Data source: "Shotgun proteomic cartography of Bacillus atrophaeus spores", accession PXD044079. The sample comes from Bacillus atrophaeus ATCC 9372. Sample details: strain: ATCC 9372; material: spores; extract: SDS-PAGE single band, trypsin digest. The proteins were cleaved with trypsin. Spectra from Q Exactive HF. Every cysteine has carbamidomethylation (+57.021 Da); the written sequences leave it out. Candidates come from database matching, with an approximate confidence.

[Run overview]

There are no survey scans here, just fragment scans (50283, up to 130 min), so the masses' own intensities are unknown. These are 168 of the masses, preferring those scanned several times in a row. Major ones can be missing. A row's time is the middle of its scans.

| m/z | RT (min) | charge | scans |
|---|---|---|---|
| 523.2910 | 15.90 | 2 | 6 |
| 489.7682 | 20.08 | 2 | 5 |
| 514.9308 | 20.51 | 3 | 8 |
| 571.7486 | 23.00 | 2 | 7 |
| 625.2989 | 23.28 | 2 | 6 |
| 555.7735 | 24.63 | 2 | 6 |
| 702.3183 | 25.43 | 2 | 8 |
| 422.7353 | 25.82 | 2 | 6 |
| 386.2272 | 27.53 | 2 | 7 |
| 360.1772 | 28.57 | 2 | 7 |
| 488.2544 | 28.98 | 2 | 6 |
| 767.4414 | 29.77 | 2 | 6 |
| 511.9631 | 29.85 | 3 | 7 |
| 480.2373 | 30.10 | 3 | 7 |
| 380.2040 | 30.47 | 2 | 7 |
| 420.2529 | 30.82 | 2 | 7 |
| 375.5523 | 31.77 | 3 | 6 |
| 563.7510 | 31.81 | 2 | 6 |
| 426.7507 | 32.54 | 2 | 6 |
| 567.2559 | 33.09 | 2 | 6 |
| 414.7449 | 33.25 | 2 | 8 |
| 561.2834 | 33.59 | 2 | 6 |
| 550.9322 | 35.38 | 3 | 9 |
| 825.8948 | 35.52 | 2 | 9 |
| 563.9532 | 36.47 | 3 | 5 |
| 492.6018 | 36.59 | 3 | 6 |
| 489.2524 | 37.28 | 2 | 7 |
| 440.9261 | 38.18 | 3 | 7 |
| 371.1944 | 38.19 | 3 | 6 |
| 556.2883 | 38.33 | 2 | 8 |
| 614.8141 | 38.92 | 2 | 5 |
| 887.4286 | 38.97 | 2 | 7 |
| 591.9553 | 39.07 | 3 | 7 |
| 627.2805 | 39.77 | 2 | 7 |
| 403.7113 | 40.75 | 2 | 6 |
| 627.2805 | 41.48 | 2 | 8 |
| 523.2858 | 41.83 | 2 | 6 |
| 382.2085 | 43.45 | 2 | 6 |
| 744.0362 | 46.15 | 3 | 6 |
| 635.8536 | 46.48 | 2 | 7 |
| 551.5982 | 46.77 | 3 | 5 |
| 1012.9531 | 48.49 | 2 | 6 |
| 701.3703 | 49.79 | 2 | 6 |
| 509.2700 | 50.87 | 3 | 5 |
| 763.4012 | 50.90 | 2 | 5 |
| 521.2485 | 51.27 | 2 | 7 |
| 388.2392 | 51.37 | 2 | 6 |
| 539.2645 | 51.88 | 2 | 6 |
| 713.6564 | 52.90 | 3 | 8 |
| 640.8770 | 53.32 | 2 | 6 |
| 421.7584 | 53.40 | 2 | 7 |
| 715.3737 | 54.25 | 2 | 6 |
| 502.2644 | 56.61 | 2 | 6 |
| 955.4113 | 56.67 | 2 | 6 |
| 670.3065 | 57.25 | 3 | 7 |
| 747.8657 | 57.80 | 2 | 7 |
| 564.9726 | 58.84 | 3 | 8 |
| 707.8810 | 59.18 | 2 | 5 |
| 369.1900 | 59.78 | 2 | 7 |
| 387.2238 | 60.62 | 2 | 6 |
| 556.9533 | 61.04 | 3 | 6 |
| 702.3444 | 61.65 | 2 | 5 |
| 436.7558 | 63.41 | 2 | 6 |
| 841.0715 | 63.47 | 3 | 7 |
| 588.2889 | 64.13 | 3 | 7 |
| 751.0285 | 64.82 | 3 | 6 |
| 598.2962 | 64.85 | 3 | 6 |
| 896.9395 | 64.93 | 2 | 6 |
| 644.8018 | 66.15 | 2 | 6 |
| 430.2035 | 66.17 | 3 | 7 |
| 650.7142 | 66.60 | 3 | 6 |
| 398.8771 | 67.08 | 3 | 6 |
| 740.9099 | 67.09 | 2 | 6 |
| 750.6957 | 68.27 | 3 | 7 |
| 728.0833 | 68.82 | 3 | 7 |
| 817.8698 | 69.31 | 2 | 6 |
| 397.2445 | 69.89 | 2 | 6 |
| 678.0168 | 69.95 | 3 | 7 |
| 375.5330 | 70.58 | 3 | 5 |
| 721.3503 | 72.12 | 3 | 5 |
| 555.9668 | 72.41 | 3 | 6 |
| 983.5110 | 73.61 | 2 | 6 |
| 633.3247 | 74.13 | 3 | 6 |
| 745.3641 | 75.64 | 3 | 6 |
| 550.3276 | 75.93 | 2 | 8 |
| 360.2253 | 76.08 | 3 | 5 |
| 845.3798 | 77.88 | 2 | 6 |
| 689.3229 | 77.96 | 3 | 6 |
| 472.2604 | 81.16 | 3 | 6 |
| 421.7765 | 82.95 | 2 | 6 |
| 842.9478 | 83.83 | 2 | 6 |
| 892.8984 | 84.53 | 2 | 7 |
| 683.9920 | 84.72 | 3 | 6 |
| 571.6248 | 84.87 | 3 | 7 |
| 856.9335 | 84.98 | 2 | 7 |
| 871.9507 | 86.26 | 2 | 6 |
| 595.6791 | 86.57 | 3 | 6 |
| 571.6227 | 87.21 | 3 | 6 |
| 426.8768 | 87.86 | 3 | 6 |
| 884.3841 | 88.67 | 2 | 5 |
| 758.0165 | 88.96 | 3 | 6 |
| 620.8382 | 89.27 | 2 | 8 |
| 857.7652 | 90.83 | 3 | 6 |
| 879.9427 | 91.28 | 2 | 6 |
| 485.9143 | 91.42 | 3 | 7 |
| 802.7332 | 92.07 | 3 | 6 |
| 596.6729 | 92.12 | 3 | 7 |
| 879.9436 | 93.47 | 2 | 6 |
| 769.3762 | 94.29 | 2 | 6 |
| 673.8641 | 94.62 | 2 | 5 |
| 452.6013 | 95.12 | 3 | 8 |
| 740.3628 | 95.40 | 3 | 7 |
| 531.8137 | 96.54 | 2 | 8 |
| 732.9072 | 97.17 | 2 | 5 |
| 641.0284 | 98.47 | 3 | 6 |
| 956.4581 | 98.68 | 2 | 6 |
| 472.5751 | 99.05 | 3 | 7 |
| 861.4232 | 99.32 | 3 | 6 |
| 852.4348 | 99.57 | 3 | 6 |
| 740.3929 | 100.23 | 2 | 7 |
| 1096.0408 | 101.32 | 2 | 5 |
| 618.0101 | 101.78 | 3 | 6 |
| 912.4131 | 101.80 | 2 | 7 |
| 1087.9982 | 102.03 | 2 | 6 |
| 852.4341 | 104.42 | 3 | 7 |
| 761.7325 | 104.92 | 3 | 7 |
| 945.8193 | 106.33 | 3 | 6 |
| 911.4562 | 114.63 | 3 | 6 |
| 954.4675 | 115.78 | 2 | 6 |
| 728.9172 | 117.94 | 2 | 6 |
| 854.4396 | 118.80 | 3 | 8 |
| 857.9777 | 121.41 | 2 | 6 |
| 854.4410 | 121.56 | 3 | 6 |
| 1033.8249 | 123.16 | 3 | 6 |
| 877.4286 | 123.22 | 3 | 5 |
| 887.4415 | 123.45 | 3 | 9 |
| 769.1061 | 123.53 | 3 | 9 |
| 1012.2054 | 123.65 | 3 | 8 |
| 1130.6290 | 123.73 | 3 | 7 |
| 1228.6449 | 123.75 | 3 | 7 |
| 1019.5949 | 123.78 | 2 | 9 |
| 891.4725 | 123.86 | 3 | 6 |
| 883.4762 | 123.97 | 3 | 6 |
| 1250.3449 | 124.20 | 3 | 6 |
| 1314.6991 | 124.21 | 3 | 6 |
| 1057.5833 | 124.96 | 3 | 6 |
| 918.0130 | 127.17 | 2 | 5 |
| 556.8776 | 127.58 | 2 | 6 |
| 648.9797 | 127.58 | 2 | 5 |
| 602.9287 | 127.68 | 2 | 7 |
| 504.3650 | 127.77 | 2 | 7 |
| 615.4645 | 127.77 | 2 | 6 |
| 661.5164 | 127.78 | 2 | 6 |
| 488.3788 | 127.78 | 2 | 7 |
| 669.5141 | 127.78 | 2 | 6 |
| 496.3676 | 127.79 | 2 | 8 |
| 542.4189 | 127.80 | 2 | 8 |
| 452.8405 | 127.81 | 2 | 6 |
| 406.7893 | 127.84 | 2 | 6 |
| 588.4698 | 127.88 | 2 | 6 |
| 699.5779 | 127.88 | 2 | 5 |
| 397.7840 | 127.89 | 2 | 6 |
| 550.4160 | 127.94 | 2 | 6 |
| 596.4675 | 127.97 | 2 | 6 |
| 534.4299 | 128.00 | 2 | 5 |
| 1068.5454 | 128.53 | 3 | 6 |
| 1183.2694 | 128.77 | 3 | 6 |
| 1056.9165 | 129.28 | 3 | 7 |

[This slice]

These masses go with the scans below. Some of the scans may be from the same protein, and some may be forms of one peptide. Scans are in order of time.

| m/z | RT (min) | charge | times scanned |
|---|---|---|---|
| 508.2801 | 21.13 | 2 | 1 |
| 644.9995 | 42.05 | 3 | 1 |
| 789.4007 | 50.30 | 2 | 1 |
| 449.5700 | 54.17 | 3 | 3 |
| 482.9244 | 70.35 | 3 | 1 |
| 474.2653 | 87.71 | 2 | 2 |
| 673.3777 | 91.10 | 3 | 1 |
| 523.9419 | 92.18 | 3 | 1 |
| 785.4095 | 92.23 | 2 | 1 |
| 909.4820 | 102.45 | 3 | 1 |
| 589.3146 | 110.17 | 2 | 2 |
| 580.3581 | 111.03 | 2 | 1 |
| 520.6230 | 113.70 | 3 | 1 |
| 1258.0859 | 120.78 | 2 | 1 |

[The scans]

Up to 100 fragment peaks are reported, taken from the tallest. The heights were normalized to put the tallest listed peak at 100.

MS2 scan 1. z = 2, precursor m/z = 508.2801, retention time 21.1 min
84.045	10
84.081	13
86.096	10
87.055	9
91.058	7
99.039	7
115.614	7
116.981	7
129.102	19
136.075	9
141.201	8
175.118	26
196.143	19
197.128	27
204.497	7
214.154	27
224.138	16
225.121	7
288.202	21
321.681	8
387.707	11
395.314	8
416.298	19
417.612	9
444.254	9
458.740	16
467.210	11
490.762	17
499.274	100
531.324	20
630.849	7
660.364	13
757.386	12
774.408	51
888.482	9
Possible peptides:
  QLNEDKIR (confidence 0.99)
Protein: Tyrosine--tRNA ligase (tyrS, A0ABM5LZV2)
Annotated peaks:
84.045: E-H2O immonium
84.081: K-NH3 immonium
86.096: L/I immonium
87.055: N immonium
175.118: y1
214.154: a2
224.138: b2-H2O
225.121: b2-NH3
288.202: y2
321.681: y5-H2O²⁺
387.707: y6²⁺
416.298: y3
444.254: y7²⁺
499.274: precursor-H2O²⁺
531.324: y4
660.364: y5
757.386: y6-NH3
774.408: y6

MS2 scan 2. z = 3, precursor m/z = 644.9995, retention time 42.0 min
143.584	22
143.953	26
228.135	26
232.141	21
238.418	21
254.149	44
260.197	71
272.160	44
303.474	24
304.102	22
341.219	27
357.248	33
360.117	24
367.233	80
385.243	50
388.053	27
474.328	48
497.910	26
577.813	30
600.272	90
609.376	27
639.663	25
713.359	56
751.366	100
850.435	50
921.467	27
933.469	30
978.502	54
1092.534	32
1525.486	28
Possible peptides:
  QAREDIKNGAVYINGER (confidence 0.90)
Protein: Tyrosine--tRNA ligase (tyrS, A0ABM5LZV2)
Annotated peaks:
600.272: b5
713.359: b6
751.366: y6
850.435: y7
921.467: y8
978.502: y9
1092.534: y10

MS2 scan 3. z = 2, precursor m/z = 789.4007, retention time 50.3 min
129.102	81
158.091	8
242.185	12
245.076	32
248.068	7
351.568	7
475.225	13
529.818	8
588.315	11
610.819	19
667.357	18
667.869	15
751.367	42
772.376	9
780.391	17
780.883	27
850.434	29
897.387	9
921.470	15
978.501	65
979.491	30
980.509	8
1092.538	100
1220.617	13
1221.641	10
Against scan 2, this peptide measures about 355.19 Da lighter. Recurring here: scan 2's y6, y7, y8, y9 and y10. Moved by the same mass: scan 2's b5 to 245.076 (b2 here).
Possible peptides:
  EDIKNGAVYINGER (confidence 0.99)
Protein: Tyrosine--tRNA ligase (tyrS, A0ABM5LZV2)
Annotated peaks:
158.091: y1-NH3
242.185: internal IK
245.076: b2
475.225: y4
588.315: y5
610.819: y11²⁺
667.357: y12²⁺
751.367: y6
780.391: precursor-H2O²⁺
780.883: precursor-NH3²⁺
850.434: y7
921.470: y8
978.501: y9
1092.538: y10
1220.617: y11

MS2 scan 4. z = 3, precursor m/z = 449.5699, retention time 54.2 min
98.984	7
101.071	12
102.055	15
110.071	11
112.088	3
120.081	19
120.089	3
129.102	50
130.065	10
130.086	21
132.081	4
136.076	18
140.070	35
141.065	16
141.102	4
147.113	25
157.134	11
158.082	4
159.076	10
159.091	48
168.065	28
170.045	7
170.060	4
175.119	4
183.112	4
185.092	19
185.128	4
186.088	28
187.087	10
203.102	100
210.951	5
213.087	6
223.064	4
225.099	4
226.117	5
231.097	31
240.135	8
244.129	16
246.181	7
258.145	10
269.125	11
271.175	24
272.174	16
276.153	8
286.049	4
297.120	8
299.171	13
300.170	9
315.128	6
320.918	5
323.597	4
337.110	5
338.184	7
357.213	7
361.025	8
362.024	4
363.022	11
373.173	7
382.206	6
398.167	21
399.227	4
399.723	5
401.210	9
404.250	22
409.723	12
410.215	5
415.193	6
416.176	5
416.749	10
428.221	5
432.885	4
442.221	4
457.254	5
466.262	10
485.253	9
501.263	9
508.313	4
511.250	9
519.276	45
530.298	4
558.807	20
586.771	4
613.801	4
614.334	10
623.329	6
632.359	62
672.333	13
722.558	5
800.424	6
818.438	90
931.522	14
Possible peptides:
  TEGGAIWLDKEK (confidence 0.99)
Protein: Tyrosine--tRNA ligase (tyrS, A0ABM5LZV2)
Annotated peaks:
102.055: E immonium
129.102: y1-H2O
130.086: y1-NH3
147.113: y1
157.134: internal AI-CO
159.091: W immonium
185.128: internal AI
186.088: internal GGA
203.102: a2
213.087: b2-H2O
231.097: b2
244.129: internal DK
258.145: y2-H2O
272.174: internal IW-CO
276.153: y2
299.171: internal GGAI
300.170: internal IW
315.128: internal EGGA
357.213: internal LDK
373.173: internal DKE
398.167: b5-H2O
401.210: y6-NH3²⁺
404.250: y3
409.723: y6²⁺
415.193: internal WLD
416.176: b5
457.254: y7-H2O²⁺
466.262: y7²⁺
501.263: y4-H2O
511.250: b6-H2O
519.276: y4
530.298: y9²⁺
558.807: y10²⁺
623.329: y11²⁺
632.359: y5
800.424: y6-H2O
818.438: y6
931.522: y7

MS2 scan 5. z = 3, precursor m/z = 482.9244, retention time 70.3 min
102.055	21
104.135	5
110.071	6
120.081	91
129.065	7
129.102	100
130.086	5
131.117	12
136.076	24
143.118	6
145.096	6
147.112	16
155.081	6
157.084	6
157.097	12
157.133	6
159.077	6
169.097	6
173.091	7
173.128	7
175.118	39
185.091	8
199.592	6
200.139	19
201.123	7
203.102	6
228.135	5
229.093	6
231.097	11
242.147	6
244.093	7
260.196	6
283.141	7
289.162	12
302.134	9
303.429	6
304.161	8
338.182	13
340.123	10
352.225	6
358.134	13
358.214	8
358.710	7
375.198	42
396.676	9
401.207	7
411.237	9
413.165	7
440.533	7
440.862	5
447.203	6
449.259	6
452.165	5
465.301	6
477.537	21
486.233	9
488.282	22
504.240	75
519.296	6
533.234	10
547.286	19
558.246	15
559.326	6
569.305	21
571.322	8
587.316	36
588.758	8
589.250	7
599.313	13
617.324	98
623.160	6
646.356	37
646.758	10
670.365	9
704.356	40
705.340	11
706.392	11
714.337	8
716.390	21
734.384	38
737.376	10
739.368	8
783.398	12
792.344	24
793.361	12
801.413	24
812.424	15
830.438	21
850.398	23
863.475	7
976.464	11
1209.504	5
Possible peptides:
  VGFKDVPSLEAER (confidence 0.99)
Protein: Tyrosine--tRNA ligase (tyrS, A0ABM5LZV2)
Annotated peaks:
102.055: E immonium
120.081: F immonium
129.102: a2
157.097: b2
173.128: internal SL-CO
175.118: y1
185.091: internal PS
201.123: internal SL
304.161: b3
375.198: y3
401.207: y7²⁺
486.233: y4-H2O
504.240: y4
547.286: b5
599.313: y5-H2O
617.324: y5
646.356: b6
704.356: y6
783.398: y7-H2O
801.413: y7
812.424: b8-H2O
830.438: b8

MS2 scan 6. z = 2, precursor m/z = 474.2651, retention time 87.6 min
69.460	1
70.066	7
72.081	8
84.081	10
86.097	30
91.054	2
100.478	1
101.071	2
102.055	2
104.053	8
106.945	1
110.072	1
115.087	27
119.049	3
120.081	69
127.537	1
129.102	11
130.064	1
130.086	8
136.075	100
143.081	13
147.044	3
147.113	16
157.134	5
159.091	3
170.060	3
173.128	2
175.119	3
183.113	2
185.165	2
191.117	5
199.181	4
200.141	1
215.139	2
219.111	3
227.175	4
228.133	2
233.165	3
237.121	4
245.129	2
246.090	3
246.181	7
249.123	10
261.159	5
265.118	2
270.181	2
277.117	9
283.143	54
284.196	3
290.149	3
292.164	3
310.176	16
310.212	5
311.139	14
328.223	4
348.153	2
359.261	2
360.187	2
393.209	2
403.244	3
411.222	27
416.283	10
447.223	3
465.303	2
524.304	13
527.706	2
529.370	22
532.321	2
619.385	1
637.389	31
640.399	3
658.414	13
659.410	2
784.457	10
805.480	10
Possible peptides:
  YFLITYK (confidence 0.99)
Protein: Tyrosine--tRNA ligase (tyrS, A0ABM5LZV2)
Annotated peaks:
84.081: K-NH3 immonium
86.097: L/I immonium
120.081: F immonium
129.102: y1-H2O
130.086: y1-NH3
136.075: Y immonium
147.113: y1
199.181: internal LI-CO
215.139: internal IT
227.175: internal LI
233.165: internal FL-CO
237.121: internal TY-CO
261.159: internal FL
265.118: internal TY
283.143: a2
292.164: y2-H2O
310.176: y2
310.212: internal LIT-H2O
311.139: b2
328.223: internal LIT
393.209: y3-H2O
411.222: y3
524.304: y4
619.385: y5-H2O
637.389: y5
784.457: y6
Likely co-fragmented peptide: AAFEIGLVK (2+), giving b2 143.081, y2 246.181, b3 290.149, y3 359.261, y4 416.283, y5 529.370, y6 658.414, y7 805.480

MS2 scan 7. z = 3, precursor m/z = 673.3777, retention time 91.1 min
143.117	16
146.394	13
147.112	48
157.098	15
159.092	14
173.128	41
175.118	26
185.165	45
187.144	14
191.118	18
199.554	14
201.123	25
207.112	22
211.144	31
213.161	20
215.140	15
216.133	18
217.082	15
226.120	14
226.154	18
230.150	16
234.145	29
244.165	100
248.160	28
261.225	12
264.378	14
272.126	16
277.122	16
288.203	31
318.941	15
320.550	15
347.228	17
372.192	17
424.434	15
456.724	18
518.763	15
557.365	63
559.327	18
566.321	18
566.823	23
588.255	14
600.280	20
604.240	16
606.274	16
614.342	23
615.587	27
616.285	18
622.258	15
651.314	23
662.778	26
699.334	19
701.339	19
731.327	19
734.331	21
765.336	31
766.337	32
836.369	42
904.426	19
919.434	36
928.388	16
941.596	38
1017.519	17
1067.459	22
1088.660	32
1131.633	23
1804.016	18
Possible peptides:
  KSEEEGAKAFGLTIPLVTK (confidence 0.90)
Protein: Tyrosine--tRNA ligase (tyrS, A0ABM5LZV2)
Annotated peaks:
147.112: y1
216.133: b2
230.150: y2-H2O
248.160: y2
347.228: y3
456.724: b9-H2O²⁺
557.365: y5
731.327: b7
941.596: y9
1088.660: y10

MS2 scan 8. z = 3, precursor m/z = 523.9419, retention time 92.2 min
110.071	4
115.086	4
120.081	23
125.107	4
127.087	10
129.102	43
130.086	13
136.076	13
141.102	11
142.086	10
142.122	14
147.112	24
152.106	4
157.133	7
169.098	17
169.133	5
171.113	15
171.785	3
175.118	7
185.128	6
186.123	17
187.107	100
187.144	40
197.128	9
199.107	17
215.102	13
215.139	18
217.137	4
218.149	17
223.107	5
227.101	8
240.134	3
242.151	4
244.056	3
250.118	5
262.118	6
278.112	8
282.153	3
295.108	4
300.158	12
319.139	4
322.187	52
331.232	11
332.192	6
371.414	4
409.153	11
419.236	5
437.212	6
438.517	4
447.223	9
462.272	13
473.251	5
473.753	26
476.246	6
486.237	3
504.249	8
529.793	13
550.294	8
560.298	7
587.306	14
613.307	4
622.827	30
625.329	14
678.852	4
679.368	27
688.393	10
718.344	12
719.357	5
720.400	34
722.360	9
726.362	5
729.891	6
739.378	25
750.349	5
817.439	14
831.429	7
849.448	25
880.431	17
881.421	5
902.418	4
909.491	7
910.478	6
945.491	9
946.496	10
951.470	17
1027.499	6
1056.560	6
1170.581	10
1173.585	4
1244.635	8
Possible peptides:
  DVGKNFGINYMLAK (confidence 0.99)
Protein: Tyrosine--tRNA ligase (tyrS, A0ABM5LZV2)
Annotated peaks:
120.081: F immonium
129.102: y1-H2O
130.086: y1-NH3
136.076: Y immonium
147.112: y1
187.107: a2
215.102: b2
218.149: y2
319.139: internal NFG
331.232: y3
409.153: internal NYM
462.272: y4
473.251: b9²⁺
625.329: y5
718.344: b7
722.360: y6-NH3
739.378: y6
831.429: b8
909.491: y8
945.491: b9
946.496: b9+i
1056.560: y9
1170.581: y10
Likely co-fragmented peptide: LTIADLQEKIDNAK (3+), giving b2 215.139, y3 332.192, y5 560.298, y6 688.393, y7 817.439, y11 1244.635

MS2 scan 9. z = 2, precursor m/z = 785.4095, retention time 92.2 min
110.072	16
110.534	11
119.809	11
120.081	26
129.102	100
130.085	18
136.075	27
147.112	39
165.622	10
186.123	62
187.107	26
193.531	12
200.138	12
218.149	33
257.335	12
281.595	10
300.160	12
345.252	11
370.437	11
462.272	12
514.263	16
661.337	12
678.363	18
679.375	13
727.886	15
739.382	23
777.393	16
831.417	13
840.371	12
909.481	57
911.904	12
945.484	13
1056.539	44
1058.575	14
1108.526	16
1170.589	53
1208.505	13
Same neutral mass as scan 8, at another charge and at about the same time. The peaks in common include scan 8's b9, y1, y2, y4, y6, y8, y9 and y10.
Possible peptides:
  DVGKNFGINYMLAK (confidence 0.99)
Protein: Tyrosine--tRNA ligase (tyrS, A0ABM5LZV2)
Annotated peaks:
120.081: F immonium
129.102: y1-H2O
130.085: y1-NH3
136.075: Y immonium
147.112: y1
186.123: internal GK
187.107: a2
200.138: y2-H2O
218.149: y2
462.272: y4
514.263: b5
661.337: b6
678.363: y12²⁺
727.886: y13²⁺
739.382: y6
831.417: b8
909.481: y8
945.484: b9
1056.539: y9
1108.526: b10
1170.589: y10

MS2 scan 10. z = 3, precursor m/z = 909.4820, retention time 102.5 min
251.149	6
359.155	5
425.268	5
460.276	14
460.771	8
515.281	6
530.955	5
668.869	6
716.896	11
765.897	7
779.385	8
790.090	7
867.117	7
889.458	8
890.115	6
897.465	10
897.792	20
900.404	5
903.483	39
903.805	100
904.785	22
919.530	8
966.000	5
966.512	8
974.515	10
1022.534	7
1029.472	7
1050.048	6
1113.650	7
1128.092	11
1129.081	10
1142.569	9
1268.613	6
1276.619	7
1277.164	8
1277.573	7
Possible peptides:
  QTEIGHILSAEDRIEDQFTVLRR (confidence 0.60)
Protein: Tyrosine--tRNA ligase (tyrS, A0ABM5LZV2), if the peptide is right
Annotated peaks:
251.149: internal HI
359.155: b3
460.276: y7²⁺
716.896: y11²⁺
765.897: y12-NH3²⁺
790.090: y20³⁺
903.483: precursor-H2O³⁺
903.805: precursor-NH3³⁺
919.530: y7
966.000: y16-NH3²⁺
974.515: y16²⁺
1022.534: y17-NH3²⁺
1128.092: y19²⁺
1276.619: b12-H2O

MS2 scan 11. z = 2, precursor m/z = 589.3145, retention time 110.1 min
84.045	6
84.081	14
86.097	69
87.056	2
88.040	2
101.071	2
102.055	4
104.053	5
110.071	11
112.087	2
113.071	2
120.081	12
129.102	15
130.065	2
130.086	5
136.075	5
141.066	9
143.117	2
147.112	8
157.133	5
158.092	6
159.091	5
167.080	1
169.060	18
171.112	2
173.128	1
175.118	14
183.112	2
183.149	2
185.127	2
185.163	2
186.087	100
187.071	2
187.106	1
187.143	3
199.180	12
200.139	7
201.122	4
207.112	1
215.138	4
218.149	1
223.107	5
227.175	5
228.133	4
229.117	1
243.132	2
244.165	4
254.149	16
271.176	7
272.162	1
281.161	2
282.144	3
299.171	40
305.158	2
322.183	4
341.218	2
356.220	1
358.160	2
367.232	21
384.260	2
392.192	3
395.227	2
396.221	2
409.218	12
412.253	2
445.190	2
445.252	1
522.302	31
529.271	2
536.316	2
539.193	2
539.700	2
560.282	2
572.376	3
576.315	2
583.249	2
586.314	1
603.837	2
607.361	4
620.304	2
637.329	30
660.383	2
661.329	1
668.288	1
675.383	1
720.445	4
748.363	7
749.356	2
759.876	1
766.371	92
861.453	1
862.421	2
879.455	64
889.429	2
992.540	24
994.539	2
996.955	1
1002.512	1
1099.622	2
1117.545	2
Possible peptides:
  ANLLEDLSFR (confidence 0.99)
Protein: Tyrosine--tRNA ligase (tyrS, A0ABM5LZV2)
Annotated peaks:
84.045: E-H2O immonium
86.097: L/I immonium
87.056: N immonium
88.040: D immonium
102.055: E immonium
112.087: R-NH3 immonium
120.081: F immonium
158.092: a2
169.060: b2-NH3
173.128: internal LS-CO
175.118: y1
183.112: internal LS-H2O
186.087: b2
199.180: internal LL-CO
200.139: internal NL-CO
201.122: internal LS
215.138: internal LE-CO
227.175: internal LL
228.133: internal NL
229.117: internal DL
243.132: internal LE
271.176: a3
281.161: b3-H2O
282.144: b3-NH3
299.171: b3
305.158: y2-NH3
322.183: y2
341.218: internal NLL
356.220: internal LLE
358.160: internal LED
384.260: a4
392.192: y3-NH3
395.227: b4-NH3
409.218: y3
412.253: b4
445.190: internal EDLS
522.302: y4
620.304: y5-NH3
637.329: y5
748.363: y6-H2O
766.371: y6
862.421: y7-NH3
879.455: y7
992.540: y8

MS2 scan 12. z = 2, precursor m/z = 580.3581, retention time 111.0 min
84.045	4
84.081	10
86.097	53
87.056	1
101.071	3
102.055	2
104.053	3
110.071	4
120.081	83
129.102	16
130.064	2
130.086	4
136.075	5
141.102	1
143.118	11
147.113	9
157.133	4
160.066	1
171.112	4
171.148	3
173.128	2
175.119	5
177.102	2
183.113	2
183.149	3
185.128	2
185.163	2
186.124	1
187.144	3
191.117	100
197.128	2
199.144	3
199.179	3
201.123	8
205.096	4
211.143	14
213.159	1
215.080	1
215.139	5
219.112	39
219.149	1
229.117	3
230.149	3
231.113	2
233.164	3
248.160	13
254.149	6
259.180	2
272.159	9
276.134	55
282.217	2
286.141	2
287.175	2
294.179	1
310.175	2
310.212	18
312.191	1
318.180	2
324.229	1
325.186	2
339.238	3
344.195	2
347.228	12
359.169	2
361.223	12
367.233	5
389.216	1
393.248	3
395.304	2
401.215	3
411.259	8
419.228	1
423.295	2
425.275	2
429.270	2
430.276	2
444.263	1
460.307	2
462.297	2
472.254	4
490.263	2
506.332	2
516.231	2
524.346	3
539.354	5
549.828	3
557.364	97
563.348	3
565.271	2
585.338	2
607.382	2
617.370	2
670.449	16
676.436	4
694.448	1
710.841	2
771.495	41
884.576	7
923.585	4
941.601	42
Compared with scan 7, this peptide measures about 858.41 Da lighter. Shared peaks include scan 7's y1, y2, y3, y5 and y9.
Possible peptides:
  AFGLTIPLVTK (confidence 0.99)
Protein: Tyrosine--tRNA ligase (tyrS, A0ABM5LZV2)
Annotated peaks:
84.081: K-NH3 immonium
86.097: L/I immonium
120.081: F immonium
129.102: y1-H2O
130.086: y1-NH3
143.118: internal GL-CO
147.113: y1
171.112: internal GL
173.128: internal VT-CO
177.102: internal FG-CO
183.113: internal VT-H2O
183.149: internal IP-CO
185.163: internal LV-CO
187.144: internal LT-CO
191.117: a2
197.128: internal LT-H2O
201.123: internal VT
205.096: internal FG
211.143: internal IP
213.159: internal LV
215.139: internal LT
219.112: b2
230.149: y2-H2O
248.160: y2
254.149: internal GLT-H2O
272.159: internal GLT
276.134: b3
294.179: internal TIP-H2O
310.212: internal PLV
312.191: internal TIP
318.180: internal FGL
324.229: internal IPL
347.228: y3
361.223: a4
389.216: b4
411.259: internal PLVT
419.228: internal FGLT
423.295: internal IPLV
425.275: internal LTIP
462.297: y9-H2O²⁺
472.254: b5-H2O
490.263: b5
539.354: y5-H2O
557.364: y5
585.338: b6-H2O
670.449: y6
771.495: y7
884.576: y8
923.585: y9-H2O
941.601: y9

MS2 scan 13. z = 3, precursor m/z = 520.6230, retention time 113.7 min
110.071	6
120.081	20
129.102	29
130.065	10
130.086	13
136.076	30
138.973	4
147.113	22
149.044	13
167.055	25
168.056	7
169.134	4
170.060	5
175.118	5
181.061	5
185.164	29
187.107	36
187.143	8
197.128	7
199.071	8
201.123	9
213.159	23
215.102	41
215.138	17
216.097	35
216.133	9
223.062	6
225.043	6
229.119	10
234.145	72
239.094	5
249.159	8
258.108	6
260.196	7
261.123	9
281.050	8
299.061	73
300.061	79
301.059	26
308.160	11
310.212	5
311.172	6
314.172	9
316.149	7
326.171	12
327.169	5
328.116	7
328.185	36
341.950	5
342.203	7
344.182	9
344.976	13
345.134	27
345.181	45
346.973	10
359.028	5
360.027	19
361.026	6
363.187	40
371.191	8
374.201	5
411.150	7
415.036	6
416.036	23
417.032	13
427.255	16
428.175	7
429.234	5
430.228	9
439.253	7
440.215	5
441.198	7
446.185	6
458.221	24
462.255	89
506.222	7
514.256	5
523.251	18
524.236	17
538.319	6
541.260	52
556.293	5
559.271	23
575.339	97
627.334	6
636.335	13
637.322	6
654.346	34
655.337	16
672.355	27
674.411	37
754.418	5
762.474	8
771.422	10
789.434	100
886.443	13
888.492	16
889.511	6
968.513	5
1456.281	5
Possible peptides:
  SQELTLVDVLVESK (confidence 0.99)
Protein: Tyrosine--tRNA ligase (tyrS, A0ABM5LZV2)
Annotated peaks:
129.102: y1-H2O
130.086: y1-NH3
147.113: y1
185.164: internal LV-CO
187.107: internal VD-CO
187.143: internal LT-CO
197.128: internal LT-H2O
199.071: b2-NH3
201.123: internal VE-CO
213.159: internal LV
215.102: internal VD
215.138: internal LT
216.097: b2
216.133: y2-H2O
229.119: internal VE
234.145: y2
258.108: internal QE
314.172: internal VDV
316.149: internal VES
326.171: internal ELT-H2O
328.116: b3-NH3
328.185: internal LVD
342.203: internal LVE
344.182: internal ELT
363.187: y3
371.191: internal QEL
427.255: internal LVDV
429.234: internal TLVD
430.228: a4
440.215: b4-H2O
441.198: b4-NH3
458.221: b4
462.255: y4
541.260: b5-H2O
559.271: b5
575.339: y5
654.346: b6-H2O
672.355: b6
674.411: y6
771.422: b7
789.434: y7
886.443: b8

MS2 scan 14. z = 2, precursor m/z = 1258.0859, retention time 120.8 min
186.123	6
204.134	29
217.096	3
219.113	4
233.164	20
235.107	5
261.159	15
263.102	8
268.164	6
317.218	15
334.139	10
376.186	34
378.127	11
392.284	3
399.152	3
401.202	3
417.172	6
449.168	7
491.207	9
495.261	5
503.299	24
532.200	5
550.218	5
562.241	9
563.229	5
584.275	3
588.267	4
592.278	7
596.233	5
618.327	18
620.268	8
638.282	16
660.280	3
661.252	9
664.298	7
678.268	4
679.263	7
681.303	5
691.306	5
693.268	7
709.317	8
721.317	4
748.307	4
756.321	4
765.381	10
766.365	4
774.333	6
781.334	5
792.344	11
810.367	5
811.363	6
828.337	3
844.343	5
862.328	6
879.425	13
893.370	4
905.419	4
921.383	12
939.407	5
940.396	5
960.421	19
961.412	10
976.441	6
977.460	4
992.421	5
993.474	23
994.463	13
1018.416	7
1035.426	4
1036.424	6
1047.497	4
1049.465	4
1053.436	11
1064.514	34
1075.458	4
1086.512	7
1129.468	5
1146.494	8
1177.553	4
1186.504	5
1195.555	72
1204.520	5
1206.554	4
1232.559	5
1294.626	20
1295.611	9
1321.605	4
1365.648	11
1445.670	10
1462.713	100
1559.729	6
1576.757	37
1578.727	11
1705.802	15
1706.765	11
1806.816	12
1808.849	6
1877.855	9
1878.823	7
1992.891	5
Possible peptides:
  FLDFDATENPAVMANNFDWIGK (confidence 0.99)
Protein: Tyrosine--tRNA ligase (tyrS, A0ABM5LZV2)
Annotated peaks:
186.123: y2-H2O
204.134: y2
233.164: a2
235.107: internal DF-CO
261.159: b2
263.102: internal DF
268.164: internal PAV
317.218: y3
334.139: internal FDA
376.186: b3
378.127: internal DFD
449.168: internal DFDA
503.299: y4
618.327: y5
620.268: b5-H2O
638.282: b5
691.306: b6-H2O
709.317: b6
765.381: y6
792.344: b7-H2O
810.367: b7
879.425: y7
921.383: b8-H2O
939.407: b8
976.441: y8-NH3
993.474: y8
1035.426: b9-H2O
1036.424: b9-NH3
1047.497: y9-NH3
1053.436: b9
1064.514: y9
1177.553: y10-H2O
1195.555: y10
1204.520: b11-NH3
1294.626: y11
1365.648: y12
1445.670: y13-NH3
1462.713: y13
1559.729: y14-NH3
1576.757: y14
1705.802: y15
1806.816: y16
1877.855: y17
1992.891: y18

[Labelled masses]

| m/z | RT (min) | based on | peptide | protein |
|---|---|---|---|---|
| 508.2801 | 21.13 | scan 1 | QLNEDKIR | tyrS |
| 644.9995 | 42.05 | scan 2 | QAREDIKNGAVYINGER | tyrS |
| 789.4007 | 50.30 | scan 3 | EDIKNGAVYINGER | tyrS |
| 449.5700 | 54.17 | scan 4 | TEGGAIWLDKEK | tyrS |
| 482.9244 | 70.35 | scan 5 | VGFKDVPSLEAER | tyrS |
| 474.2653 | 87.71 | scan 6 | YFLITYK | tyrS |
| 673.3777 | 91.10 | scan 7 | KSEEEGAKAFGLTIPLVTK | tyrS |
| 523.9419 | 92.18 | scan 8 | DVGKNFGINYMLAK | tyrS |
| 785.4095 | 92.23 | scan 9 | DVGKNFGINYMLAK | tyrS |
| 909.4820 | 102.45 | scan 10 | QTEIGHILSAEDRIEDQFTVLRR (uncertain) | tyrS, if the peptide is right |
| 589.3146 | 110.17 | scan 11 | ANLLEDLSFR | tyrS |
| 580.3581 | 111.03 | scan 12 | AFGLTIPLVTK | tyrS |
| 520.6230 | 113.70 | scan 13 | SQELTLVDVLVESK | tyrS |
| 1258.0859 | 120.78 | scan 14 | FLDFDATENPAVMANNFDWIGK | tyrS |

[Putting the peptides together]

- Scans 1, 2, 3, 4, 5, 6, 7, 8, 9, 11, 12, 13 and 14: 12 peptides of Tyrosine--tRNA ligase (tyrS, A0ABM5LZV2). These scans cover residues 2-11, 26-33, 109-130, 139-152, 209-227, 236-247, 339-365, 372-388 and 416-422 of its 422 residues. Scan 10 may belong here too.